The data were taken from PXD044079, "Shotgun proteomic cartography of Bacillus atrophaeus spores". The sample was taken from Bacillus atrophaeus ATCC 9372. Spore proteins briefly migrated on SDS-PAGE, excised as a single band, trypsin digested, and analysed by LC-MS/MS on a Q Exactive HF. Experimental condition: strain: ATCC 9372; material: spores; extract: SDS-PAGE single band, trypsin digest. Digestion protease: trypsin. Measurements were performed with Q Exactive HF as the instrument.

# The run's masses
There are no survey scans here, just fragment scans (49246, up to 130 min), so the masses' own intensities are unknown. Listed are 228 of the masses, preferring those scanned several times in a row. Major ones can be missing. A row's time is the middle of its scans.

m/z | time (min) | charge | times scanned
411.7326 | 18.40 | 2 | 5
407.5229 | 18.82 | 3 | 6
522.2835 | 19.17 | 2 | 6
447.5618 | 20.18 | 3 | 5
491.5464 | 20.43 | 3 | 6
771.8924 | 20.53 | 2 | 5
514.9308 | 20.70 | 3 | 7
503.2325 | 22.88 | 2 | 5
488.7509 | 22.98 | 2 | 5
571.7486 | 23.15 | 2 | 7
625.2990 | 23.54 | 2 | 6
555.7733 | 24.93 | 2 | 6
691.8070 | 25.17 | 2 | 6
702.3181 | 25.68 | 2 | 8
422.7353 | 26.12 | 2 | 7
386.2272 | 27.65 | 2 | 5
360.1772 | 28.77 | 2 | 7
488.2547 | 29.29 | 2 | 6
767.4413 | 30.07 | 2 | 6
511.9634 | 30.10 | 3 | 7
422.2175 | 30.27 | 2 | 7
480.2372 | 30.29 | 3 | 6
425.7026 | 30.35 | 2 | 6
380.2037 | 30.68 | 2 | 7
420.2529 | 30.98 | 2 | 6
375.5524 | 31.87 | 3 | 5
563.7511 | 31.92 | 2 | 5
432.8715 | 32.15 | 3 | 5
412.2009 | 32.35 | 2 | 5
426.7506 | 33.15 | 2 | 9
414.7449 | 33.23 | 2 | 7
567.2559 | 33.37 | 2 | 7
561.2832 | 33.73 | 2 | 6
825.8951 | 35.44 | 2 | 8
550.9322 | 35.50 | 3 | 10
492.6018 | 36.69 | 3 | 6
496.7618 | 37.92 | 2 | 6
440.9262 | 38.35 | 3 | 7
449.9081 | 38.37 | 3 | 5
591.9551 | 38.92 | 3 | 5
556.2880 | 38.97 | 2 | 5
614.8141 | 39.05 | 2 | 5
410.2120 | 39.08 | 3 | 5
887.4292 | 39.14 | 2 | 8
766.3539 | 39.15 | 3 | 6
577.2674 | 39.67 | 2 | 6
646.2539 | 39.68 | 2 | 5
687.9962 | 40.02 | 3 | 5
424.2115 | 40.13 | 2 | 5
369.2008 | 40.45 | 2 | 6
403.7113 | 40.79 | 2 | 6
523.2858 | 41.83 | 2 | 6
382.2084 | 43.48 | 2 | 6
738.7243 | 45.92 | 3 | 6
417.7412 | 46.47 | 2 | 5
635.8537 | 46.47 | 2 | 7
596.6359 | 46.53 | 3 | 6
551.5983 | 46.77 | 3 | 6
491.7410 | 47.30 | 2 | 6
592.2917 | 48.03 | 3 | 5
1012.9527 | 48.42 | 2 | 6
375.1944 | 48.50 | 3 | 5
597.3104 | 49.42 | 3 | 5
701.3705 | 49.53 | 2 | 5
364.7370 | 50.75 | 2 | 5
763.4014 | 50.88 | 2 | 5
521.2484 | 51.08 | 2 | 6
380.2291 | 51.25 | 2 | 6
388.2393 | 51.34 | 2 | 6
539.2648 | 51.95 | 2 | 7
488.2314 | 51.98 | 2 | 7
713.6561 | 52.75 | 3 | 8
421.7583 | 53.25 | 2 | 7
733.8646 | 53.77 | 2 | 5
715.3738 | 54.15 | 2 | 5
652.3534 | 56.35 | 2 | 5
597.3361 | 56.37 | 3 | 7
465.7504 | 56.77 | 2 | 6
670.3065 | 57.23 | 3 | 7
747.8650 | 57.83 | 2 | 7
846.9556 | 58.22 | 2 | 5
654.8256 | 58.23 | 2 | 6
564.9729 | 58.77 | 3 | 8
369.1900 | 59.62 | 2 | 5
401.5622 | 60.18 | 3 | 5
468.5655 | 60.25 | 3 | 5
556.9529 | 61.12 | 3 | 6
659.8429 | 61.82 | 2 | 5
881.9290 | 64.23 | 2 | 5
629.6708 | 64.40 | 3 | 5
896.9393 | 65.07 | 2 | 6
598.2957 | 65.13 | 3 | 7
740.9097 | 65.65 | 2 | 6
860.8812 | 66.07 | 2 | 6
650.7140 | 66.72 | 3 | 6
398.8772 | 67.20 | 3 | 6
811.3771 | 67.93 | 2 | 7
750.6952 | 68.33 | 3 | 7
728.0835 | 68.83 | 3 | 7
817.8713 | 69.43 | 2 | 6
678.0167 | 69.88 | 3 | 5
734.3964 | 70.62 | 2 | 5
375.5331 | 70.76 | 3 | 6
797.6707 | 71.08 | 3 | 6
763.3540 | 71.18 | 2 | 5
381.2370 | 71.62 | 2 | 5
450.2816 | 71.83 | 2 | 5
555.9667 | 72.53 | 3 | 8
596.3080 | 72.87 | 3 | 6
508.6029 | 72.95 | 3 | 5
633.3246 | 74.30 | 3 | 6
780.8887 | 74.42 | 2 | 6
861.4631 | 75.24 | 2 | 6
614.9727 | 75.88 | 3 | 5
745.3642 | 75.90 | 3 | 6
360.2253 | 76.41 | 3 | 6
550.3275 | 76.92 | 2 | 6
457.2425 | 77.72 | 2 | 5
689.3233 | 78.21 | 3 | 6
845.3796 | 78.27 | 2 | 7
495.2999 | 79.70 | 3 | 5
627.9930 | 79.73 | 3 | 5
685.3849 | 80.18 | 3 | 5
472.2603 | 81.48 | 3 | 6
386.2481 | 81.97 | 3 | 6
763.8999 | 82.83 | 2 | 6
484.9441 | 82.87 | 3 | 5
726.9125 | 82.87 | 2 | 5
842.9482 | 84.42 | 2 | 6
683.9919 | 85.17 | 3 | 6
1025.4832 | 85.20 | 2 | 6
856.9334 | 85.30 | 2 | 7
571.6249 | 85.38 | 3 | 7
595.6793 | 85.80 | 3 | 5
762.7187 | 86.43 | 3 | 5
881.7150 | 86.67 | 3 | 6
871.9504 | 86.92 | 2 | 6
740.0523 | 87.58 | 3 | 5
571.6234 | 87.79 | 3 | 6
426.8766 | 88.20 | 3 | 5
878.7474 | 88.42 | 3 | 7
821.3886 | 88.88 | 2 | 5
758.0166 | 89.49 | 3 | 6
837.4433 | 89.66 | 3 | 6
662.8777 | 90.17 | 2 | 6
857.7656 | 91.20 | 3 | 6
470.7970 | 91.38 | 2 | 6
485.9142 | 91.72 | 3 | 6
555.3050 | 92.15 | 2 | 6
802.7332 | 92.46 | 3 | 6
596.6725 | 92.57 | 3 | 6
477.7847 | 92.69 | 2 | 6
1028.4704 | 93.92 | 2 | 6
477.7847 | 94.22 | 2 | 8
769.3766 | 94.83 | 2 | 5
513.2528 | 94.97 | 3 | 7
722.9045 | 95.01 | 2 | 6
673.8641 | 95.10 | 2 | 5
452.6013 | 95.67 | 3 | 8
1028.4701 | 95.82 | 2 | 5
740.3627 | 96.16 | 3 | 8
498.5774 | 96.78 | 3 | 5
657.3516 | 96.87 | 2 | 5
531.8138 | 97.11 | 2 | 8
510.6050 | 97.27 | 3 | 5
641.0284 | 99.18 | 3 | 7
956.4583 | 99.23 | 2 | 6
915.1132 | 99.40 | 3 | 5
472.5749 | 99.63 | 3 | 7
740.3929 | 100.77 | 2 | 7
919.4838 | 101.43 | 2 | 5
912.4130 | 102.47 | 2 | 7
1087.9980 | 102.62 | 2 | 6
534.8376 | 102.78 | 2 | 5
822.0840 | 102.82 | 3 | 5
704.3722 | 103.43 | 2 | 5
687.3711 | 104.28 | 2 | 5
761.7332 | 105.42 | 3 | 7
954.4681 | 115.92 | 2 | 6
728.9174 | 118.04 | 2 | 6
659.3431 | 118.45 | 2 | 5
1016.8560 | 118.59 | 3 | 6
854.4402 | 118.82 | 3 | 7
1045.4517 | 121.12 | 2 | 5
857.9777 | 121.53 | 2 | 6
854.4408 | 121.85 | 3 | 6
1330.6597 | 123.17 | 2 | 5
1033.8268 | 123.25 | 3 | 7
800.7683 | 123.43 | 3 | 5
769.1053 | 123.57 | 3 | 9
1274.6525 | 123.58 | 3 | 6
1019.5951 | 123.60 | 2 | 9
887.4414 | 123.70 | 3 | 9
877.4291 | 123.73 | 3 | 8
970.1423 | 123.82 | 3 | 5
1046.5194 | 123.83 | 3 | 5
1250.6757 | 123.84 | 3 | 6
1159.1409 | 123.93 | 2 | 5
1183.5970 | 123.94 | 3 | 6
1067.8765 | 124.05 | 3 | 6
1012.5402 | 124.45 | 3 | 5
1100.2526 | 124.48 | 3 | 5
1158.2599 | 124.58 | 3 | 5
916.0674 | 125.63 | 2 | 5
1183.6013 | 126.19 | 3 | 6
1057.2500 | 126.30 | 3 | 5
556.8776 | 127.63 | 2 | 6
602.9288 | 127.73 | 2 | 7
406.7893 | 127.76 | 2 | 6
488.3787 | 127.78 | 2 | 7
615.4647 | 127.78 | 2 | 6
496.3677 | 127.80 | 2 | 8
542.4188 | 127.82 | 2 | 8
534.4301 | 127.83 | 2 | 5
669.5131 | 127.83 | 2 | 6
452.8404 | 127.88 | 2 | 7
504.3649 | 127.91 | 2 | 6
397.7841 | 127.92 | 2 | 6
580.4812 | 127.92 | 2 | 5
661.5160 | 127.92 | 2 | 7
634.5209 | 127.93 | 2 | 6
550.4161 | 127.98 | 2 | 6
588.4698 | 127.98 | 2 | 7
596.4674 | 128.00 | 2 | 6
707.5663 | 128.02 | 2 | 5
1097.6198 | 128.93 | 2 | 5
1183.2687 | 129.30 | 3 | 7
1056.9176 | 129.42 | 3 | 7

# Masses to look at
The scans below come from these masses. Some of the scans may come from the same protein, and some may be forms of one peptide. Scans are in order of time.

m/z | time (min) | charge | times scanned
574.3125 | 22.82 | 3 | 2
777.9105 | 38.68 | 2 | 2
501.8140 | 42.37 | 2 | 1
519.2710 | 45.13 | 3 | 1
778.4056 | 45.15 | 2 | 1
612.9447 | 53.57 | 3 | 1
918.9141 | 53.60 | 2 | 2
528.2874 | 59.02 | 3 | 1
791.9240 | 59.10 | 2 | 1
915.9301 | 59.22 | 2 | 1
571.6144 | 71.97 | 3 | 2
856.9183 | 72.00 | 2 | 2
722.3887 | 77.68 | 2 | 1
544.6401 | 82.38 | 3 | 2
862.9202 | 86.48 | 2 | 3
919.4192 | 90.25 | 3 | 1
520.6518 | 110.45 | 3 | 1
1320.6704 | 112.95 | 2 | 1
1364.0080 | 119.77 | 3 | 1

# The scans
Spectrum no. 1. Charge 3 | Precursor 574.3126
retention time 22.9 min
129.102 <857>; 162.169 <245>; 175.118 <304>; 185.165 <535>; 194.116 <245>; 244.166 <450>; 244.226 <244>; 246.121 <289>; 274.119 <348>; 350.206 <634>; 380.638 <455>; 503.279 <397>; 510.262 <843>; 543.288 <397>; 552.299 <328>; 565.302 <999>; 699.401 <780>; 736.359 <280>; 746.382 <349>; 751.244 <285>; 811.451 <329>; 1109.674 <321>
Best candidate: VIQHEEGKTPVTGTPK
Estimated confidence: high
Could also be: none found
Annotation:
129.102 <857> "y1-H2O"; 162.169 <245> "?"; 175.118 <304> "?"; 185.165 <535> "a2"; 194.116 <245> "?"; 244.166 <450> "y2"; 244.226 <244> "?"; 246.121 <289> "?"; 274.119 <348> "?"; 350.206 <634> "y7(2+)"; 380.638 <455> "?"; 503.279 <397> "y5"; 510.262 <843> "?"; 543.288 <397> "?"; 552.299 <328> "?"; 565.302 <999> "?"; 699.401 <780> "y7"; 736.359 <280> "b6"; 746.382 <349> "y14-NH3(2+)"; 751.244 <285> "?"; 811.451 <329> "?"; 1109.674 <321> "?"

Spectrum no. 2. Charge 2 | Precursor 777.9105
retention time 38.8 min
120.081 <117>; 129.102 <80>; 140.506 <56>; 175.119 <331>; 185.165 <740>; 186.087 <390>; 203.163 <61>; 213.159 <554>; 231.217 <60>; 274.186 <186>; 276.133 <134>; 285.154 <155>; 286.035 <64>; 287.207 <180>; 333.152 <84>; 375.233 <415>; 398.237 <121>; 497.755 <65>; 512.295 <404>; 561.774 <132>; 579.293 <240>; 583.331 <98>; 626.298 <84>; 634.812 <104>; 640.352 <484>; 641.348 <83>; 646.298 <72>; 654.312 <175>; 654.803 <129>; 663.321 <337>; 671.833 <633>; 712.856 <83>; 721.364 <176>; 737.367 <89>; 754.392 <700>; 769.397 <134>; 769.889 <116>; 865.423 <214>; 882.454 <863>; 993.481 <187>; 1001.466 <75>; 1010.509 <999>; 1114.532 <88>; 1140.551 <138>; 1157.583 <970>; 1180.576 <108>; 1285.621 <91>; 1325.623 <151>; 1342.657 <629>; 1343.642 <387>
Best candidate: LVGQFQQNGAHTVR
Estimated confidence: very high
Could also be: none found
Annotation:
120.081 <117> "imm F"; 129.102 <80> "?"; 140.506 <56> "?"; 175.119 <331> "y1"; 185.165 <740> "a2"; 186.087 <390> "int. GQ"; 203.163 <61> "?"; 213.159 <554> "b2"; 231.217 <60> "?"; 274.186 <186> "y2"; 276.133 <134> "int. QF"; 285.154 <155> "int. VGQ"; 286.035 <64> "?"; 287.207 <180> "?"; 333.152 <84> "int. GQF"; 375.233 <415> "y3"; 398.237 <121> "b4"; 497.755 <65> "?"; 512.295 <404> "y4"; 561.774 <132> "?"; 579.293 <240> "y10(2+)"; 583.331 <98> "y5"; 626.298 <84> "?"; 634.812 <104> "y11-NH3(2+)"; 640.352 <484> "y6"; 641.348 <83> "?"; 646.298 <72> "?"; 654.312 <175> "?"; 654.803 <129> "?"; 663.321 <337> "y12-NH3(2+)"; 671.833 <633> "y12(2+)"; 712.856 <83> "y13-NH3(2+)"; 721.364 <176> "y13(2+)"; 737.367 <89> "y7-NH3"; 754.392 <700> "y7"; 769.397 <134> "p-NH3(2+)"; 769.889 <116> "?"; 865.423 <214> "y8-NH3"; 882.454 <863> "y8"; 993.481 <187> "y9-NH3"; 1001.466 <75> "?"; 1010.509 <999> "y9"; 1114.532 <88> "?"; 1140.551 <138> "y10-NH3"; 1157.583 <970> "y10"; 1180.576 <108> "b11"; 1285.621 <91> "y11"; 1325.623 <151> "y12-NH3"; 1342.657 <629> "y12"; 1343.642 <387> "?"

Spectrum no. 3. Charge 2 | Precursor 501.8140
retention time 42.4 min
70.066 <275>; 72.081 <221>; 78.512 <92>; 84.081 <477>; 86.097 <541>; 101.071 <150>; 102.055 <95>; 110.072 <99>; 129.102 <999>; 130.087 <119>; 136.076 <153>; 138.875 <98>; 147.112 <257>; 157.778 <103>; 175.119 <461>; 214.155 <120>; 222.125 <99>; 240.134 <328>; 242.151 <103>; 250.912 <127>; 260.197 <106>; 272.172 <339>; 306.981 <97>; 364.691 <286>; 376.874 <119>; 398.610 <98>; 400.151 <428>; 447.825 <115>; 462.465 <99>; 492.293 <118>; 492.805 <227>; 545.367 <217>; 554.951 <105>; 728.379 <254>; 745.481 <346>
Best candidate: EKTVTLALK
Estimated confidence: high
Could also be: none found
Annotation:
70.066 <275> "?"; 72.081 <221> "imm V"; 78.512 <92> "?"; 84.081 <477> "imm K-NH3"; 86.097 <541> "imm L/I"; 101.071 <150> "?"; 102.055 <95> "a1"; 110.072 <99> "?"; 129.102 <999> "y1-H2O"; 130.087 <119> "y1-NH3"; 136.076 <153> "?"; 138.875 <98> "?"; 147.112 <257> "y1"; 157.778 <103> "?"; 175.119 <461> "?"; 214.155 <120> "?"; 222.125 <99> "?"; 240.134 <328> "b2-H2O"; 242.151 <103> "?"; 250.912 <127> "?"; 260.197 <106> "y2"; 272.172 <339> "?"; 306.981 <97> "?"; 364.691 <286> "?"; 376.874 <119> "?"; 398.610 <98> "?"; 400.151 <428> "?"; 447.825 <115> "?"; 462.465 <99> "?"; 492.293 <118> "?"; 492.805 <227> "p-H2O(2+)"; 545.367 <217> "y5"; 554.951 <105> "?"; 728.379 <254> "?"; 745.481 <346> "y7"

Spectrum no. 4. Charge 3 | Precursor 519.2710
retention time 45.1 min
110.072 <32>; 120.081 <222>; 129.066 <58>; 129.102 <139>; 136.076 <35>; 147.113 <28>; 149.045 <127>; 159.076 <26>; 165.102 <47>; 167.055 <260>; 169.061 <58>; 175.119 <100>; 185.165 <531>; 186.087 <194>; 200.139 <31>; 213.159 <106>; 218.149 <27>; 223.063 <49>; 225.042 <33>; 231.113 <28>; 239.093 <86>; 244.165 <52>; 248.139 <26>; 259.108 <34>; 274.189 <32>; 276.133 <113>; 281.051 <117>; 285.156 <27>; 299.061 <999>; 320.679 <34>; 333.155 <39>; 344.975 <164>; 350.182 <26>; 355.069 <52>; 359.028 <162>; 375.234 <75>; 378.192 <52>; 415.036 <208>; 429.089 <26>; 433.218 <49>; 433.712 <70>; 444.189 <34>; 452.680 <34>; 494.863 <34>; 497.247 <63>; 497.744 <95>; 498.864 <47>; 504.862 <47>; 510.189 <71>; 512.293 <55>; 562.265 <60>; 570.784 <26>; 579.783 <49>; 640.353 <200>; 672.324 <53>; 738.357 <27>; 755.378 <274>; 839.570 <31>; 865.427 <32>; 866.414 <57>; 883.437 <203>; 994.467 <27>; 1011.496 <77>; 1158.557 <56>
Compared with scan 2, this peptide measures about 0.98 Da heavier. The peaks in common include scan 2's b2, y1, y2, y3, y4 and y6. Shifted by that mass, divided by the ion's charge: scan 2's y7 to 755.378, y8 to 883.437, y9 to 1011.496, y10 to 1158.557, y10(2+) to 579.783.
Best candidate: LVGQFQQN[Deamidated]GAHTVR
Estimated confidence: very high
Could also be: none found
Annotation:
110.072 <32> "imm H"; 120.081 <222> "imm F"; 129.066 <58> "int. GA"; 129.102 <139> "?"; 136.076 <35> "?"; 147.113 <28> "?"; 149.045 <127> "?"; 159.076 <26> "?"; 165.102 <47> "?"; 167.055 <260> "?"; 169.061 <58> "?"; 175.119 <100> "y1"; 185.165 <531> "a2"; 186.087 <194> "int. GQ"; 200.139 <31> "?"; 213.159 <106> "b2"; 218.149 <27> "?"; 223.063 <49> "?"; 225.042 <33> "?"; 231.113 <28> "?"; 239.093 <86> "?"; 244.165 <52> "?"; 248.139 <26> "y4-NH3(2+)"; 259.108 <34> "?"; 274.189 <32> "y2"; 276.133 <113> "int. QF"; 281.051 <117> "?"; 285.156 <27> "int. VGQ"; 299.061 <999> "?"; 320.679 <34> "y6(2+)"; 333.155 <39> "int. GQF"; 344.975 <164> "?"; 350.182 <26> "?"; 355.069 <52> "?"; 359.028 <162> "?"; 375.234 <75> "y3"; 378.192 <52> "y7(2+)"; 415.036 <208> "?"; 429.089 <26> "?"; 433.218 <49> "y8-H2O(2+)"; 433.712 <70> "y8-NH3(2+)"; 444.189 <34> "?"; 452.680 <34> "?"; 494.863 <34> "?"; 497.247 <63> "y9-H2O(2+)"; 497.744 <95> "?"; 498.864 <47> "?"; 504.862 <47> "?"; 510.189 <71> "?"; 512.293 <55> "y4"; 562.265 <60> "?"; 570.784 <26> "y10-H2O(2+)"; 579.783 <49> "y10(2+)"; 640.353 <200> "y6"; 672.324 <53> "y12(2+)"; 738.357 <27> "y7-NH3"; 755.378 <274> "y7"; 839.570 <31> "?"; 865.427 <32> "y8-H2O"; 866.414 <57> "y8-NH3"; 883.437 <203> "y8"; 994.467 <27> "y9-NH3"; 1011.496 <77> "y9"; 1158.557 <56> "y10"

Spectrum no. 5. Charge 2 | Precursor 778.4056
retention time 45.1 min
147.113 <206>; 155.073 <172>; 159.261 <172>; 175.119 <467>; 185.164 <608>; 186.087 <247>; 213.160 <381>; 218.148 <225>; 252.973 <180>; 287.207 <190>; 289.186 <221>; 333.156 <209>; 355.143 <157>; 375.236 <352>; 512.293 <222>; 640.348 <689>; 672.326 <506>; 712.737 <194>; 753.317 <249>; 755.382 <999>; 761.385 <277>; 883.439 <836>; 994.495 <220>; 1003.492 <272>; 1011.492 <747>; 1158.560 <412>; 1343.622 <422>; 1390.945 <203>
The same neutral mass as scan 4, at another charge and at about the same time. The peaks in common include scan 4's y3, y4, y6, y7, y8, y9, y10 and y12(2+).
Best candidate: LVGQFQQN[Deamidated]GAHTVR
Estimated confidence: very high
Could also be: none found
Annotation:
147.113 <206> "?"; 155.073 <172> "?"; 159.261 <172> "?"; 175.119 <467> "y1"; 185.164 <608> "a2"; 186.087 <247> "int. GQ"; 213.160 <381> "b2"; 218.148 <225> "?"; 252.973 <180> "?"; 287.207 <190> "?"; 289.186 <221> "?"; 333.156 <209> "int. GQF"; 355.143 <157> "?"; 375.236 <352> "y3"; 512.293 <222> "y4"; 640.348 <689> "y6"; 672.326 <506> "y12(2+)"; 712.737 <194> "?"; 753.317 <249> "?"; 755.382 <999> "y7"; 761.385 <277> "?"; 883.439 <836> "y8"; 994.495 <220> "?"; 1003.492 <272> "?"; 1011.492 <747> "y9"; 1158.560 <412> "y10"; 1343.622 <422> "?"; 1390.945 <203> "?"

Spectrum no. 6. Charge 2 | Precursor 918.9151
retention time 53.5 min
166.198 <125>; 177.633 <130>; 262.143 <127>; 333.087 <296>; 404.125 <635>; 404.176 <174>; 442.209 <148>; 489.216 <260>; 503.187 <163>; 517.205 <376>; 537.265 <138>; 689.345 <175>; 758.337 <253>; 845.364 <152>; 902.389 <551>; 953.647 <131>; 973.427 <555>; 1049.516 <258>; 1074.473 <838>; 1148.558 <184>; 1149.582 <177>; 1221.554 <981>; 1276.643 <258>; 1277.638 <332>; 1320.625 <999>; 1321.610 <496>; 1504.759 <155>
Best candidate: GC[Carbamidomethyl]DAIVFTAGSGGSTGHDK
Estimated confidence: very high
Could also be: none found
Annotation:
166.198 <125> "?"; 177.633 <130> "?"; 262.143 <127> "y2"; 333.087 <296> "b3"; 404.125 <635> "b4"; 404.176 <174> "?"; 442.209 <148> "?"; 489.216 <260> "?"; 503.187 <163> "?"; 517.205 <376> "b5"; 537.265 <138> "?"; 689.345 <175> "?"; 758.337 <253> "y8"; 845.364 <152> "y9"; 902.389 <551> "y10"; 953.647 <131> "?"; 973.427 <555> "y11"; 1049.516 <258> "?"; 1074.473 <838> "y12"; 1148.558 <184> "?"; 1149.582 <177> "?"; 1221.554 <981> "y13"; 1276.643 <258> "?"; 1277.638 <332> "?"; 1320.625 <999> "y14"; 1321.610 <496> "?"; 1504.759 <155> "y16"

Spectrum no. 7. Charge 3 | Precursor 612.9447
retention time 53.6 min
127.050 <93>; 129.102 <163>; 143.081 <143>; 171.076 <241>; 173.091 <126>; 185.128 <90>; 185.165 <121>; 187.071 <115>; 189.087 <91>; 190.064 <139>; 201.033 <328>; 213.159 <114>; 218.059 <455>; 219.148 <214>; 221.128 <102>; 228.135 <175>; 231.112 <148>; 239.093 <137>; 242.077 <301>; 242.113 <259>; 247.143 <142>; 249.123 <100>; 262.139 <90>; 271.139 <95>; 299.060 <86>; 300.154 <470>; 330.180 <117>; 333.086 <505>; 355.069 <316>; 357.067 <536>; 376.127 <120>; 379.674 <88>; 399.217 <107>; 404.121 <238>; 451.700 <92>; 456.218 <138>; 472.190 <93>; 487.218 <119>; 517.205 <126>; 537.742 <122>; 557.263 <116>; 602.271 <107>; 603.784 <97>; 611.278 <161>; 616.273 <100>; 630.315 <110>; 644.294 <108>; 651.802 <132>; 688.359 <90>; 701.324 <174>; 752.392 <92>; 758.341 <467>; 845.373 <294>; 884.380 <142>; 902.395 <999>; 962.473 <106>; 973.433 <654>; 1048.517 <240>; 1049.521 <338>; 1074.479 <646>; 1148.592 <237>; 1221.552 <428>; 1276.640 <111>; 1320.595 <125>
Same neutral mass as scan 6, at another charge and at about the same time. Recurring here: scan 6's b5, y2, y8, y9, y10, y11, y12 and y13.
Best candidate: GC[Carbamidomethyl]DAIVFTAGSGGSTGHDK
Estimated confidence: very high
Could also be: none found
Annotation:
127.050 <93> "?"; 129.102 <163> "y1-H2O"; 143.081 <143> "?"; 171.076 <241> "int. ST-H2O"; 173.091 <126> "int. TA"; 185.128 <90> "int. AI"; 185.165 <121> "int. IV-CO"; 187.071 <115> "int. DA"; 189.087 <91> "int. ST"; 190.064 <139> "a2"; 201.033 <328> "?"; 213.159 <114> "int. IV"; 218.059 <455> "b2"; 219.148 <214> "int. VF-CO"; 221.128 <102> "int. FT-CO"; 228.135 <175> "?"; 231.112 <148> "int. FT-H2O"; 239.093 <137> "?"; 242.077 <301> "?"; 242.113 <259> "?"; 247.143 <142> "int. VF"; 249.123 <100> "int. FT"; 262.139 <90> "y2"; 271.139 <95> "?"; 299.060 <86> "?"; 300.154 <470> "int. DAI"; 330.180 <117> "?"; 333.086 <505> "b3"; 355.069 <316> "?"; 357.067 <536> "?"; 376.127 <120> "a4"; 379.674 <88> "y8(2+)"; 399.217 <107> "?"; 404.121 <238> "b4"; 451.700 <92> "y10(2+)"; 456.218 <138> "y4"; 472.190 <93> "?"; 487.218 <119> "y11(2+)"; 517.205 <126> "b5"; 537.742 <122> "y12(2+)"; 557.263 <116> "y5"; 602.271 <107> "y13-H2O(2+)"; 603.784 <97> "?"; 611.278 <161> "y13(2+)"; 616.273 <100> "b6"; 630.315 <110> "?"; 644.294 <108> "y6"; 651.802 <132> "y14-H2O(2+)"; 688.359 <90> "?"; 701.324 <174> "y7"; 752.392 <92> "?"; 758.341 <467> "y8"; 845.373 <294> "y9"; 884.380 <142> "y10-H2O"; 902.395 <999> "y10"; 962.473 <106> "?"; 973.433 <654> "y11"; 1048.517 <240> "?"; 1049.521 <338> "?"; 1074.479 <646> "y12"; 1148.592 <237> "?"; 1221.552 <428> "y13"; 1276.640 <111> "?"; 1320.595 <125> "?"

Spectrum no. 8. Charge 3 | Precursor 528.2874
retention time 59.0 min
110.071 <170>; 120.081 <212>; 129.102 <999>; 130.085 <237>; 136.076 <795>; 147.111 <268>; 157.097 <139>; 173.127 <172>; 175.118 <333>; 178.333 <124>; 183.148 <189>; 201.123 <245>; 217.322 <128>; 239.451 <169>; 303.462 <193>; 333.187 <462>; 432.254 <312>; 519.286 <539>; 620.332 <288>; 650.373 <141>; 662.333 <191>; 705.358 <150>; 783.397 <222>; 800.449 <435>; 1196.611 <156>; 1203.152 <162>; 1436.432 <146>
Best candidate: KLVGSSIDYTSVGTR
Estimated confidence: high
Could also be: none found
Annotation:
110.071 <170> "?"; 120.081 <212> "?"; 129.102 <999> "int. VG-CO"; 130.085 <237> "?"; 136.076 <795> "imm Y"; 147.111 <268> "?"; 157.097 <139> "int. VG"; 173.127 <172> "int. SI-CO"; 175.118 <333> "y1"; 178.333 <124> "?"; 183.148 <189> "?"; 201.123 <245> "int. SI"; 217.322 <128> "?"; 239.451 <169> "?"; 303.462 <193> "?"; 333.187 <462> "y3"; 432.254 <312> "y4"; 519.286 <539> "y5"; 620.332 <288> "y6"; 650.373 <141> "?"; 662.333 <191> "y13-H2O(2+)"; 705.358 <150> "?"; 783.397 <222> "y7"; 800.449 <435> "b8"; 1196.611 <156> "?"; 1203.152 <162> "?"; 1436.432 <146> "?"

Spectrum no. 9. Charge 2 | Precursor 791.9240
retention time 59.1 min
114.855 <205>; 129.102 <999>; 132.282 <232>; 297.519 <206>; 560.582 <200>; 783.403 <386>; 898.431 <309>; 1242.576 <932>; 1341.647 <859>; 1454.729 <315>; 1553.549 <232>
Best candidate: KLVGSSIDYTSVGTR
Estimated confidence: high
Could also be: none found
Annotation:
114.855 <205> "?"; 129.102 <999> "?"; 132.282 <232> "?"; 297.519 <206> "?"; 560.582 <200> "?"; 783.403 <386> "y7"; 898.431 <309> "?"; 1242.576 <932> "y12"; 1341.647 <859> "y13"; 1454.729 <315> "y14"; 1553.549 <232> "?"

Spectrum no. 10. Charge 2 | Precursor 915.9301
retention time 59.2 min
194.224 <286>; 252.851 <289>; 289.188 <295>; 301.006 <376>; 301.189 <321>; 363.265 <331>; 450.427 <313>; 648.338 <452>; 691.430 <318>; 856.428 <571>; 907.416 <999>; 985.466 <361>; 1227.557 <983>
Best candidate: WGNFVNQEAHGESVTR
Estimated confidence: high
Could also be: none found
Annotation:
194.224 <286> "?"; 252.851 <289> "?"; 289.188 <295> "?"; 301.006 <376> "?"; 301.189 <321> "?"; 363.265 <331> "?"; 450.427 <313> "?"; 648.338 <452> "y6"; 691.430 <318> "?"; 856.428 <571> "y8"; 907.416 <999> "p-NH3(2+)"; 985.466 <361> "y9"; 1227.557 <983> "y11"

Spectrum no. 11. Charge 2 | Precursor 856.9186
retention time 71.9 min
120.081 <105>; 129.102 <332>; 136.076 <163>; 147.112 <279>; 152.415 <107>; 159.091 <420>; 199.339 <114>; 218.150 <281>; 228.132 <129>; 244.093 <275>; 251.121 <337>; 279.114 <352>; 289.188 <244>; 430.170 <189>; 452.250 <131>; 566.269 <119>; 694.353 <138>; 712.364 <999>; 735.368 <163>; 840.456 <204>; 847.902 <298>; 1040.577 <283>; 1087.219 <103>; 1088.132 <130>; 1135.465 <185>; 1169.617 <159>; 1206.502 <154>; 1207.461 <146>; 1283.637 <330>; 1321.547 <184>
Best candidate: ENWNESLKPYYAAK
Estimated confidence: very high
Could also be: none found
Annotation:
120.081 <105> "?"; 129.102 <332> "y1-H2O"; 136.076 <163> "imm Y"; 147.112 <279> "y1"; 152.415 <107> "?"; 159.091 <420> "imm W"; 199.339 <114> "?"; 218.150 <281> "y2"; 228.132 <129> "?"; 244.093 <275> "b2"; 251.121 <337> "?"; 279.114 <352> "?"; 289.188 <244> "y3"; 430.170 <189> "b3"; 452.250 <131> "y4"; 566.269 <119> "?"; 694.353 <138> "?"; 712.364 <999> "y6"; 735.368 <163> "y12(2+)"; 840.456 <204> "y7"; 847.902 <298> "p-H2O(2+)"; 1040.577 <283> "y9"; 1087.219 <103> "?"; 1088.132 <130> "?"; 1135.465 <185> "?"; 1169.617 <159> "y10"; 1206.502 <154> "?"; 1207.461 <146> "?"; 1283.637 <330> "?"; 1321.547 <184> "?"

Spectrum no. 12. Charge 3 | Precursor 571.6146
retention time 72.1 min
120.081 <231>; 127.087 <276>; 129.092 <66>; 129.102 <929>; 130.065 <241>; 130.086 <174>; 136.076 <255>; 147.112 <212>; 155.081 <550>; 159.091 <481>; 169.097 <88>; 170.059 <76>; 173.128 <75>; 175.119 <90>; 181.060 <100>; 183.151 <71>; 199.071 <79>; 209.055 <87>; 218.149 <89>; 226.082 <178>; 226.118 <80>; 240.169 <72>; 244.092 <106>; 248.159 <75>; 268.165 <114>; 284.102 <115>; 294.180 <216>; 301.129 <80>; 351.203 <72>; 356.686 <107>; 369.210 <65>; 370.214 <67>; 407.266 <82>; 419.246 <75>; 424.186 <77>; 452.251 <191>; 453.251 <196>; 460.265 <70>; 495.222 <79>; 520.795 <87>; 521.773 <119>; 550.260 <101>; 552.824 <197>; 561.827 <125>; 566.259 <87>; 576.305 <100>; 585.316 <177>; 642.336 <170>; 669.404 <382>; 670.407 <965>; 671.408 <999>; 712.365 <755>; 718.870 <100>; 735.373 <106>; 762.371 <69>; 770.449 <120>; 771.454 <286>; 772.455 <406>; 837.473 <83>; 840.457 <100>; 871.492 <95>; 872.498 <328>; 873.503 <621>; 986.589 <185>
Same neutral mass as scan 11, in a different charge state and at about the same time. The peaks in common include that scan's b2, y1, y2, y4, y6, y7 and y12(2+).
Best candidate: ENWNESLKPYYAAK
Estimated confidence: very high
Could also be: none found
Annotation:
120.081 <231> "?"; 127.087 <276> "?"; 129.092 <66> "?"; 129.102 <929> "y1-H2O"; 130.065 <241> "?"; 130.086 <174> "y1-NH3"; 136.076 <255> "imm Y"; 147.112 <212> "y1"; 155.081 <550> "?"; 159.091 <481> "imm W"; 169.097 <88> "?"; 170.059 <76> "?"; 173.128 <75> "?"; 175.119 <90> "?"; 181.060 <100> "?"; 183.151 <71> "?"; 199.071 <79> "?"; 209.055 <87> "?"; 218.149 <89> "y2"; 226.082 <178> "b2-H2O"; 226.118 <80> "?"; 240.169 <72> "?"; 244.092 <106> "b2"; 248.159 <75> "?"; 268.165 <114> "?"; 284.102 <115> "?"; 294.180 <216> "?"; 301.129 <80> "?"; 351.203 <72> "?"; 356.686 <107> "y6(2+)"; 369.210 <65> "?"; 370.214 <67> "?"; 407.266 <82> "?"; 419.246 <75> "?"; 424.186 <77> "int. PYY"; 452.251 <191> "y4"; 453.251 <196> "?"; 460.265 <70> "?"; 495.222 <79> "int. PYYA"; 520.795 <87> "y9(2+)"; 521.773 <119> "?"; 550.260 <101> "?"; 552.824 <197> "?"; 561.827 <125> "?"; 566.259 <87> "int. PYYAA"; 576.305 <100> "y10-H2O(2+)"; 585.316 <177> "y10(2+)"; 642.336 <170> "y11(2+)"; 669.404 <382> "?"; 670.407 <965> "?"; 671.408 <999> "?"; 712.365 <755> "y6"; 718.870 <100> "?"; 735.373 <106> "y12(2+)"; 762.371 <69> "?"; 770.449 <120> "?"; 771.454 <286> "?"; 772.455 <406> "?"; 837.473 <83> "?"; 840.457 <100> "y7"; 871.492 <95> "?"; 872.498 <328> "?"; 873.503 <621> "?"; 986.589 <185> "?"

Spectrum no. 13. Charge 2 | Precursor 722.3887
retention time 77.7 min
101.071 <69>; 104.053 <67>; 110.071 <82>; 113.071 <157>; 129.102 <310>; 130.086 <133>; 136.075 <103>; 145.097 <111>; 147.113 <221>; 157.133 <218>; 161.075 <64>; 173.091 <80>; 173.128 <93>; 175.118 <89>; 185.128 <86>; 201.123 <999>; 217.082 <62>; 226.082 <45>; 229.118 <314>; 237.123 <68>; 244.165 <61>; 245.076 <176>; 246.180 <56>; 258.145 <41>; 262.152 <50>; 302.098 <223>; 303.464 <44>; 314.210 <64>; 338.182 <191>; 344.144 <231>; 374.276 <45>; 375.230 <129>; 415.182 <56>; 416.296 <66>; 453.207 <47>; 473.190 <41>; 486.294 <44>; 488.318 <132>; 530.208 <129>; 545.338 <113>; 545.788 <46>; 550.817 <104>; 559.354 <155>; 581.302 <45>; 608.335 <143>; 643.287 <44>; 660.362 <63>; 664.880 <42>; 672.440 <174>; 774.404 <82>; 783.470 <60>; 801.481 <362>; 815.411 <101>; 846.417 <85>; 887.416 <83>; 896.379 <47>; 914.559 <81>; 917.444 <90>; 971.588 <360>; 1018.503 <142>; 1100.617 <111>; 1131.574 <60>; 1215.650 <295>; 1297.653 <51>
Best candidate: unknown

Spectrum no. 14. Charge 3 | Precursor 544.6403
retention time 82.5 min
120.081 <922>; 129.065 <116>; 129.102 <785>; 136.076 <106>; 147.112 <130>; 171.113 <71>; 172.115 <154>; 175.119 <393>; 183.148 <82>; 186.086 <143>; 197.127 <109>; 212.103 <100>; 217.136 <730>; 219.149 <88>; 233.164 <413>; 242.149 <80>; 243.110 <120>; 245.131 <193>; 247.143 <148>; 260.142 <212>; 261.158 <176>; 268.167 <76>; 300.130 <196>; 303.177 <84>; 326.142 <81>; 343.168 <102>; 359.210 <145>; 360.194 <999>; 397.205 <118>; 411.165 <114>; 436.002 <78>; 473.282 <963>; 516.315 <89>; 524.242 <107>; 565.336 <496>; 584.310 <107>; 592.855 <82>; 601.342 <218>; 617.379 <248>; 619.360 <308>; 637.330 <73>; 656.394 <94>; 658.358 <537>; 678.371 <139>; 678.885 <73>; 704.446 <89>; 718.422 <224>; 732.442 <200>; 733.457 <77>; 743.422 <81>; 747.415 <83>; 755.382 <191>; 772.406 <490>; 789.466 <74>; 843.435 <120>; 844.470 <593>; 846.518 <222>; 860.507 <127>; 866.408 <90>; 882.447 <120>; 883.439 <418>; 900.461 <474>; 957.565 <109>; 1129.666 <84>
Best candidate: MKVFLIGANGQIGQR
Estimated confidence: very high
Could also be: none found
Annotation:
120.081 <922> "imm F"; 129.065 <116> "int. GA"; 129.102 <785> "?"; 136.076 <106> "?"; 147.112 <130> "?"; 171.113 <71> "int. IG"; 172.115 <154> "?"; 175.119 <393> "y1"; 183.148 <82> "?"; 186.086 <143> "int. AN"; 197.127 <109> "?"; 212.103 <100> "?"; 217.136 <730> "?"; 219.149 <88> "int. VF-CO"; 233.164 <413> "int. FL-CO"; 242.149 <80> "int. QI"; 243.110 <120> "int. GAN"; 245.131 <193> "b4-NH3(2+)"; 247.143 <148> "int. VF"; 260.142 <212> "b2"; 261.158 <176> "int. FL"; 268.167 <76> "?"; 300.130 <196> "int. NGQ"; 303.177 <84> "y2"; 326.142 <81> "?"; 343.168 <102> "y3-NH3"; 359.210 <145> "b3"; 360.194 <999> "y3"; 397.205 <118> "?"; 411.165 <114> "?"; 436.002 <78> "?"; 473.282 <963> "y4"; 516.315 <89> "?"; 524.242 <107> "?"; 565.336 <496> "?"; 584.310 <107> "y5-NH3"; 592.855 <82> "?"; 601.342 <218> "y5"; 617.379 <248> "?"; 619.360 <308> "b5"; 637.330 <73> "?"; 656.394 <94> "?"; 658.358 <537> "y6"; 678.371 <139> "y13-NH3(2+)"; 678.885 <73> "?"; 704.446 <89> "a6"; 718.422 <224> "?"; 732.442 <200> "b6"; 733.457 <77> "?"; 743.422 <81> "?"; 747.415 <83> "?"; 755.382 <191> "y7-NH3"; 772.406 <490> "y7"; 789.466 <74> "b7"; 843.435 <120> "y8"; 844.470 <593> "?"; 846.518 <222> "?"; 860.507 <127> "b8"; 866.408 <90> "?"; 882.447 <120> "?"; 883.439 <418> "y9-NH3"; 900.461 <474> "y9"; 957.565 <109> "?"; 1129.666 <84> "?"

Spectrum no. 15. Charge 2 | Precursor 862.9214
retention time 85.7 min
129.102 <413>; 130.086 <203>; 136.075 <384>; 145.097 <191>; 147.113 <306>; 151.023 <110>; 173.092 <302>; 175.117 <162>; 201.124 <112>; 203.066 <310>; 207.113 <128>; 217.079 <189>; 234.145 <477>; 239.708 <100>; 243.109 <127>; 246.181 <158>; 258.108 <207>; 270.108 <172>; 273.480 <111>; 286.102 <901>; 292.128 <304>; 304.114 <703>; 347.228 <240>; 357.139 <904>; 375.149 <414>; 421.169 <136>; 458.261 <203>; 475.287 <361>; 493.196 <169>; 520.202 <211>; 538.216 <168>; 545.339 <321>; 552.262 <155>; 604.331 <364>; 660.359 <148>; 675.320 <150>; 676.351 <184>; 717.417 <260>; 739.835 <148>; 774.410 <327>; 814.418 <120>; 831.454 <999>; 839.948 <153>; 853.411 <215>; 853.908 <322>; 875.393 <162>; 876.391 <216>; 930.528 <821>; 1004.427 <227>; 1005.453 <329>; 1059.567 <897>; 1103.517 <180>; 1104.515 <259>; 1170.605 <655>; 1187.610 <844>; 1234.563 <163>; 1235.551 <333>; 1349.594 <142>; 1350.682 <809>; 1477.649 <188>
Best candidate: SDTAYQEVNLEQLSK
Estimated confidence: very high
Could also be: none found
Annotation:
129.102 <413> "y1-H2O"; 130.086 <203> "y1-NH3"; 136.075 <384> "imm Y"; 145.097 <191> "int. TA-CO"; 147.113 <306> "y1"; 151.023 <110> "?"; 173.092 <302> "int. TA"; 175.117 <162> "?"; 201.124 <112> "int. LS"; 203.066 <310> "b2"; 207.113 <128> "?"; 217.079 <189> "?"; 234.145 <477> "y2"; 239.708 <100> "?"; 243.109 <127> "?"; 246.181 <158> "?"; 258.108 <207> "int. QE"; 270.108 <172> "?"; 273.480 <111> "?"; 286.102 <901> "b3-H2O"; 292.128 <304> "int. YQ"; 304.114 <703> "b3"; 347.228 <240> "y3"; 357.139 <904> "b4-H2O"; 375.149 <414> "b4"; 421.169 <136> "int. YQE"; 458.261 <203> "y4-NH3"; 475.287 <361> "y4"; 493.196 <169> "?"; 520.202 <211> "b5-H2O"; 538.216 <168> "b5"; 545.339 <321> "?"; 552.262 <155> "?"; 604.331 <364> "y5"; 660.359 <148> "?"; 675.320 <150> "?"; 676.351 <184> "?"; 717.417 <260> "y6"; 739.835 <148> "?"; 774.410 <327> "?"; 814.418 <120> "y7-NH3"; 831.454 <999> "y7"; 839.948 <153> "?"; 853.411 <215> "?"; 853.908 <322> "p-H2O(2+)"; 875.393 <162> "?"; 876.391 <216> "?"; 930.528 <821> "y8"; 1004.427 <227> "?"; 1005.453 <329> "?"; 1059.567 <897> "y9"; 1103.517 <180> "b10-H2O"; 1104.515 <259> "?"; 1170.605 <655> "y10-NH3"; 1187.610 <844> "y10"; 1234.563 <163> "?"; 1235.551 <333> "?"; 1349.594 <142> "?"; 1350.682 <809> "y11"; 1477.649 <188> "?"

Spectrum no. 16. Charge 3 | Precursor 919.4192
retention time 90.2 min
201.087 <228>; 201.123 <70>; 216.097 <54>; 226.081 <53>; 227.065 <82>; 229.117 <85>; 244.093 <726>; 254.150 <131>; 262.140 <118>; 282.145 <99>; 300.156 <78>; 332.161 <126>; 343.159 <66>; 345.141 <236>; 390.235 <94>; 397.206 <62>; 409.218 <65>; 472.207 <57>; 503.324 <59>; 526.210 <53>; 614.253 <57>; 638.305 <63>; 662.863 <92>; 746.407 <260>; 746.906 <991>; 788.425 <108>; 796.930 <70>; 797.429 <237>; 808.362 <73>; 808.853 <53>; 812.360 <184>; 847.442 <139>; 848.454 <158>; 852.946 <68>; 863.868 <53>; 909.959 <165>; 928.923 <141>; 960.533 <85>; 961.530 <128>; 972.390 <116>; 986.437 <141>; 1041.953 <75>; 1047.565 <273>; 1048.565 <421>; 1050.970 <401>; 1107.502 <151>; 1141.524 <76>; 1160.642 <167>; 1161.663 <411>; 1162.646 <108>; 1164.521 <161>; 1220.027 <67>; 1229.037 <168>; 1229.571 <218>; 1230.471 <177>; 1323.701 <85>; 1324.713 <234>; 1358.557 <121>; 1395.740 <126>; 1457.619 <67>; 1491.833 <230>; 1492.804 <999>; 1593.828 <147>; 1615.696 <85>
Best candidate: EAVENIEDLQSAVKEEC[Carbamidomethyl]PTGC[Carbamidomethyl]YSK
Estimated confidence: very high
Could also be: none found
Annotation:
201.087 <228> "b2"; 201.123 <70> "?"; 216.097 <54> "?"; 226.081 <53> "?"; 227.065 <82> "?"; 229.117 <85> "?"; 244.093 <726> "?"; 254.150 <131> "?"; 262.140 <118> "?"; 282.145 <99> "b3-H2O"; 300.156 <78> "b3"; 332.161 <126> "?"; 343.159 <66> "int. VEN"; 345.141 <236> "?"; 390.235 <94> "?"; 397.206 <62> "y3"; 409.218 <65> "?"; 472.207 <57> "?"; 503.324 <59> "?"; 526.210 <53> "b5-NH3"; 614.253 <57> "y5"; 638.305 <63> "b6-H2O"; 662.863 <92> "?"; 746.407 <260> "?"; 746.906 <991> "?"; 788.425 <108> "?"; 796.930 <70> "?"; 797.429 <237> "?"; 808.362 <73> "y14(2+)"; 808.853 <53> "?"; 812.360 <184> "y7"; 847.442 <139> "?"; 848.454 <158> "?"; 852.946 <68> "?"; 863.868 <53> "y15-NH3(2+)"; 909.959 <165> "?"; 928.923 <141> "y16(2+)"; 960.533 <85> "?"; 961.530 <128> "?"; 972.390 <116> "y8"; 986.437 <141> "y17(2+)"; 1041.953 <75> "y18-H2O(2+)"; 1047.565 <273> "?"; 1048.565 <421> "?"; 1050.970 <401> "y18(2+)"; 1107.502 <151> "y19(2+)"; 1141.524 <76> "b10"; 1160.642 <167> "?"; 1161.663 <411> "?"; 1162.646 <108> "?"; 1164.521 <161> "y20(2+)"; 1220.027 <67> "y21-H2O(2+)"; 1229.037 <168> "y21(2+)"; 1229.571 <218> "?"; 1230.471 <177> "y10"; 1323.701 <85> "?"; 1324.713 <234> "?"; 1358.557 <121> "y11"; 1395.740 <126> "?"; 1457.619 <67> "y12"; 1491.833 <230> "?"; 1492.804 <999> "?"; 1593.828 <147> "?"; 1615.696 <85> "y14"
Likely co-fragmented peptide: DQTPAYLSLSQELKDK [z=2] - b2 244.093, y2 262.140, b3 345.141, y3 390.235, y7 847.442, y8 960.533, y9 1047.565, y10 1160.642, y11 1323.701

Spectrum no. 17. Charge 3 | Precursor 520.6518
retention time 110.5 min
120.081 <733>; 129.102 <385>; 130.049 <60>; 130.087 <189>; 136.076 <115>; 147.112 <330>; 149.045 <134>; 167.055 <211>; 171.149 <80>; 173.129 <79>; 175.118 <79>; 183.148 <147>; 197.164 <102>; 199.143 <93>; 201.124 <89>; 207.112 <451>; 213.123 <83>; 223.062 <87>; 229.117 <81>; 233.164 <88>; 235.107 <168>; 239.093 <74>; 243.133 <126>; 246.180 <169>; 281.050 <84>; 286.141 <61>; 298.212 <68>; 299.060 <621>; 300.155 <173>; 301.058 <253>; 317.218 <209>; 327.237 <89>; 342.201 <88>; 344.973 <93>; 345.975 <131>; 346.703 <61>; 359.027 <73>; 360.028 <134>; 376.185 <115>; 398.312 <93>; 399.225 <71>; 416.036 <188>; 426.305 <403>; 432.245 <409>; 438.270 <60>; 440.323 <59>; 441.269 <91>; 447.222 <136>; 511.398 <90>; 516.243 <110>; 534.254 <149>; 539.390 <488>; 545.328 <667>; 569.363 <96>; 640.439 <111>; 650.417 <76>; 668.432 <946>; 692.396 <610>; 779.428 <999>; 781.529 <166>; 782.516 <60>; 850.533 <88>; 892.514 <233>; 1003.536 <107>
Best candidate: KVVVLELSFLDAVK
Estimated confidence: very high
Could also be: none found
Annotation:
120.081 <733> "imm F"; 129.102 <385> "y1-H2O"; 130.049 <60> "?"; 130.087 <189> "y1-NH3"; 136.076 <115> "?"; 147.112 <330> "y1"; 149.045 <134> "?"; 167.055 <211> "?"; 171.149 <80> "int. VV-CO"; 173.129 <79> "int. LS-CO"; 175.118 <79> "?"; 183.148 <147> "?"; 197.164 <102> "?"; 199.143 <93> "int. VV"; 201.124 <89> "int. LS"; 207.112 <451> "int. SF-CO"; 213.123 <83> "?"; 223.062 <87> "?"; 229.117 <81> "int. LD"; 233.164 <88> "?"; 235.107 <168> "int. SF"; 239.093 <74> "?"; 243.133 <126> "int. LE"; 246.180 <169> "y2"; 281.050 <84> "?"; 286.141 <61> "int. DAV"; 298.212 <68> "int. VVV"; 299.060 <621> "?"; 300.155 <173> "int. LDA"; 301.058 <253> "?"; 317.218 <209> "y3"; 327.237 <89> "b3"; 342.201 <88> "int. VLE"; 344.973 <93> "?"; 345.975 <131> "?"; 346.703 <61> "y6(2+)"; 359.027 <73> "?"; 360.028 <134> "?"; 376.185 <115> "int. FLD"; 398.312 <93> "a4"; 399.225 <71> "int. LDAV"; 416.036 <188> "?"; 426.305 <403> "b4"; 432.245 <409> "y4"; 438.270 <60> "?"; 440.323 <59> "?"; 441.269 <91> "int. VVLE"; 447.222 <136> "int. FLDA"; 511.398 <90> "a5"; 516.243 <110> "?"; 534.254 <149> "?"; 539.390 <488> "b5"; 545.328 <667> "y5"; 569.363 <96> "?"; 640.439 <111> "a6"; 650.417 <76> "b6-H2O"; 668.432 <946> "b6"; 692.396 <610> "y6"; 779.428 <999> "y7"; 781.529 <166> "?"; 782.516 <60> "?"; 850.533 <88> "b8-H2O"; 892.514 <233> "y8"; 1003.536 <107> "y9-H2O"

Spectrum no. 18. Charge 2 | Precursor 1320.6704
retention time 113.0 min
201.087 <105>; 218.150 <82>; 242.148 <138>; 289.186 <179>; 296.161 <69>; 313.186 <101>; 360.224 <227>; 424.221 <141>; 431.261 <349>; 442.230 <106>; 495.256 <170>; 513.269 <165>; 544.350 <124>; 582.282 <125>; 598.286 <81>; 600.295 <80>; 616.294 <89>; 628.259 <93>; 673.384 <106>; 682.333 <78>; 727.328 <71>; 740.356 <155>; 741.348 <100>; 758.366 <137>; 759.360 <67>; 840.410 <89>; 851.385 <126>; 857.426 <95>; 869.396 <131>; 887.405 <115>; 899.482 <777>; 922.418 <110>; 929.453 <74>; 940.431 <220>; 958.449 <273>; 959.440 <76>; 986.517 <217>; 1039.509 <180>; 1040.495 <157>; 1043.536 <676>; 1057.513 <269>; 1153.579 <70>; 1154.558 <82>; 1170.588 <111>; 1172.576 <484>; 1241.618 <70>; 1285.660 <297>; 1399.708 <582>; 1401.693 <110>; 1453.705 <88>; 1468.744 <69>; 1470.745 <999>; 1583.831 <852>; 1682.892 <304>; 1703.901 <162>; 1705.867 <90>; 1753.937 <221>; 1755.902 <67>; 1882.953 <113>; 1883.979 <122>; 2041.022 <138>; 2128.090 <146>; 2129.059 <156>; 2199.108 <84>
Best candidate: EALQASGTEAVIANLEGSPEEIAAAAK
Estimated confidence: very high
Could also be: none found
Annotation:
201.087 <105> "b2"; 218.150 <82> "y2"; 242.148 <138> "int. LQ"; 289.186 <179> "y3"; 296.161 <69> "b3-H2O"; 313.186 <101> "int. ALQ"; 360.224 <227> "y4"; 424.221 <141> "b4-H2O"; 431.261 <349> "y5"; 442.230 <106> "b4"; 495.256 <170> "b5-H2O"; 513.269 <165> "b5"; 544.350 <124> "y6"; 582.282 <125> "b6-H2O"; 598.286 <81> "?"; 600.295 <80> "b6"; 616.294 <89> "?"; 628.259 <93> "?"; 673.384 <106> "y7"; 682.333 <78> "?"; 727.328 <71> "?"; 740.356 <155> "b8-H2O"; 741.348 <100> "b8-NH3"; 758.366 <137> "b8"; 759.360 <67> "?"; 840.410 <89> "?"; 851.385 <126> "?"; 857.426 <95> "?"; 869.396 <131> "b9-H2O"; 887.405 <115> "b9"; 899.482 <777> "y9"; 922.418 <110> "?"; 929.453 <74> "?"; 940.431 <220> "b10-H2O"; 958.449 <273> "b10"; 959.440 <76> "?"; 986.517 <217> "y10"; 1039.509 <180> "b11-H2O"; 1040.495 <157> "b11-NH3"; 1043.536 <676> "y11"; 1057.513 <269> "b11"; 1153.579 <70> "b12-NH3"; 1154.558 <82> "y12-H2O"; 1170.588 <111> "b12"; 1172.576 <484> "y12"; 1241.618 <70> "b13"; 1285.660 <297> "y13"; 1399.708 <582> "y14"; 1401.693 <110> "?"; 1453.705 <88> "y15-NH3"; 1468.744 <69> "b15"; 1470.745 <999> "y15"; 1583.831 <852> "y16"; 1682.892 <304> "y17"; 1703.901 <162> "?"; 1705.867 <90> "?"; 1753.937 <221> "y18"; 1755.902 <67> "?"; 1882.953 <113> "y19"; 1883.979 <122> "?"; 2041.022 <138> "y21"; 2128.090 <146> "y22"; 2129.059 <156> "?"; 2199.108 <84> "y23"

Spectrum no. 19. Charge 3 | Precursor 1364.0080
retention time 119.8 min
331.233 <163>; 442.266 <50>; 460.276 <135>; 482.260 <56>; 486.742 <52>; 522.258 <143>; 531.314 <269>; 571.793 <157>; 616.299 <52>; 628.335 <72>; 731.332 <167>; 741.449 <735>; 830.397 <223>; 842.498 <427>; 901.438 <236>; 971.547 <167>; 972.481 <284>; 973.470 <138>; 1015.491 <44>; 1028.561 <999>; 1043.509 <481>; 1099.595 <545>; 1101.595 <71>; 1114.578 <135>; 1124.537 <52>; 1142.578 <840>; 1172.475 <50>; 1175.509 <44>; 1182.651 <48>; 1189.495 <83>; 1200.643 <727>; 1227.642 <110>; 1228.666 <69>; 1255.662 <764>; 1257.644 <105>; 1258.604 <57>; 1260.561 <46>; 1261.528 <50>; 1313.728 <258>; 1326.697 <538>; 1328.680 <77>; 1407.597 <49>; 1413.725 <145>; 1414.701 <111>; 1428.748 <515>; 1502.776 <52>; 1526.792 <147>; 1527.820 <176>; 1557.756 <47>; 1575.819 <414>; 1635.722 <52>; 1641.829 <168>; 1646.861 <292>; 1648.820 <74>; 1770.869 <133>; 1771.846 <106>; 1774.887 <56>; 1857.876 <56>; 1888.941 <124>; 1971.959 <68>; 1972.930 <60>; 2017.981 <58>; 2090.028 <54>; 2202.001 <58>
Best candidate: GSISRDDVAAAVIASLDESNTENQAFDLTAGETPIAEALK
Estimated confidence: very high
Could also be: none found
Annotation:
331.233 <163> "y3"; 442.266 <50> "y4-H2O"; 460.276 <135> "y4"; 482.260 <56> "int. PIAEA"; 486.742 <52> "b10(2+)"; 522.258 <143> "b11(2+)"; 531.314 <269> "y5"; 571.793 <157> "b12(2+)"; 616.299 <52> "b6"; 628.335 <72> "b13(2+)"; 731.332 <167> "b7"; 741.449 <735> "y7"; 830.397 <223> "b8"; 842.498 <427> "y8"; 901.438 <236> "b9"; 971.547 <167> "y9"; 972.481 <284> "b10"; 973.470 <138> "?"; 1015.491 <44> "?"; 1028.561 <999> "y10"; 1043.509 <481> "b11"; 1099.595 <545> "y11"; 1101.595 <71> "?"; 1114.578 <135> "a12"; 1124.537 <52> "?"; 1142.578 <840> "b12"; 1172.475 <50> "?"; 1175.509 <44> "?"; 1182.651 <48> "?"; 1189.495 <83> "?"; 1200.643 <727> "y12"; 1227.642 <110> "?"; 1228.666 <69> "?"; 1255.662 <764> "b13"; 1257.644 <105> "?"; 1258.604 <57> "?"; 1260.561 <46> "?"; 1261.528 <50> "?"; 1313.728 <258> "y13"; 1326.697 <538> "b14"; 1328.680 <77> "?"; 1407.597 <49> "?"; 1413.725 <145> "b15"; 1414.701 <111> "?"; 1428.748 <515> "y14"; 1502.776 <52> "?"; 1526.792 <147> "?"; 1527.820 <176> "?"; 1557.756 <47> "?"; 1575.819 <414> "y15"; 1635.722 <52> "?"; 1641.829 <168> "b17"; 1646.861 <292> "y16"; 1648.820 <74> "?"; 1770.869 <133> "b18"; 1771.846 <106> "b35-NH3(2+)"; 1774.887 <56> "?"; 1857.876 <56> "?"; 1888.941 <124> "y18"; 1971.959 <68> "b20"; 1972.930 <60> "?"; 2017.981 <58> "y19"; 2090.028 <54> "?"; 2202.001 <58> "?"

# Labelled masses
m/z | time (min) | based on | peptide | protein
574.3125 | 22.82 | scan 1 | VIQHEEGKTPVTGTPK | Iron-dicitrate ABC transporter (Binding lipoprotein) (A0ABM5LTP1)
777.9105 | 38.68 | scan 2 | LVGQFQQNGAHTVR | Epimerase (A0ABM5LUL8)
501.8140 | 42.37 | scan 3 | EKTVTLALK | -
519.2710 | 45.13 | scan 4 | LVGQFQQN[Deamidated]GAHTVR | Epimerase (A0ABM5LUL8)
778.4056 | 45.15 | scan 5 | LVGQFQQN[Deamidated]GAHTVR | Epimerase (A0ABM5LUL8)
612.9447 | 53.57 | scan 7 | GC[Carbamidomethyl]DAIVFTAGSGGSTGHDK | Epimerase (A0ABM5LUL8)
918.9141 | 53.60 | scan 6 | GC[Carbamidomethyl]DAIVFTAGSGGSTGHDK | Epimerase (A0ABM5LUL8)
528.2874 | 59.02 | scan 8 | KLVGSSIDYTSVGTR | Iron-dicitrate ABC transporter (Binding lipoprotein) (A0ABM5LTP1)
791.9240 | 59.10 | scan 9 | KLVGSSIDYTSVGTR | Iron-dicitrate ABC transporter (Binding lipoprotein) (A0ABM5LTP1)
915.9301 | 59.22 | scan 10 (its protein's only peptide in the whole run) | WGNFVNQEAHGESVTR | lgt (rests on one peptide)
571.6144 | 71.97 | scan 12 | ENWNESLKPYYAAK | Epimerase (A0ABM5LUL8)
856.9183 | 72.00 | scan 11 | ENWNESLKPYYAAK | Epimerase (A0ABM5LUL8)
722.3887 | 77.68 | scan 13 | unknown | -
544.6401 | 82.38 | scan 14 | MKVFLIGANGQIGQR | Epimerase (A0ABM5LUL8)
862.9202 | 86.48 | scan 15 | SDTAYQEVNLEQLSK | Iron-dicitrate ABC transporter (Binding lipoprotein) (A0ABM5LTP1)
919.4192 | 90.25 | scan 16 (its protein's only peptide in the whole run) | EAVENIEDLQSAVKEEC[Carbamidomethyl]PTGC[Carbamidomethyl]YSK | Spore coat protein (Outermost layer) (A0ABN3Z7Z8) (rests on one peptide)
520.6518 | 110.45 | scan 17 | KVVVLELSFLDAVK | Iron-dicitrate ABC transporter (Binding lipoprotein) (A0ABM5LTP1)
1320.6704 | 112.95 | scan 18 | EALQASGTEAVIANLEGSPEEIAAAAK | Epimerase (A0ABM5LUL8)
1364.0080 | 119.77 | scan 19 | GSISRDDVAAAVIASLDESNTENQAFDLTAGETPIAEALK | Epimerase (A0ABM5LUL8)

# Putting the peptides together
- Scans 1, 8, 9, 15 and 17: 4 peptides of Iron-dicitrate ABC transporter (Binding lipoprotein) (BATR1942_01345, A0ABM5LTP1). These scans cover residues 46-75, 95-109 and 235-249 of its 317 residues.
- Scans 2, 4, 5, 6, 7, 11, 12, 14, 18 and 19: 6 peptides of Epimerase (BATR1942_02740, A0ABM5LUL8). These scans cover residues 1-29, 39-84, 120-133 and 173-212 of its 214 residues.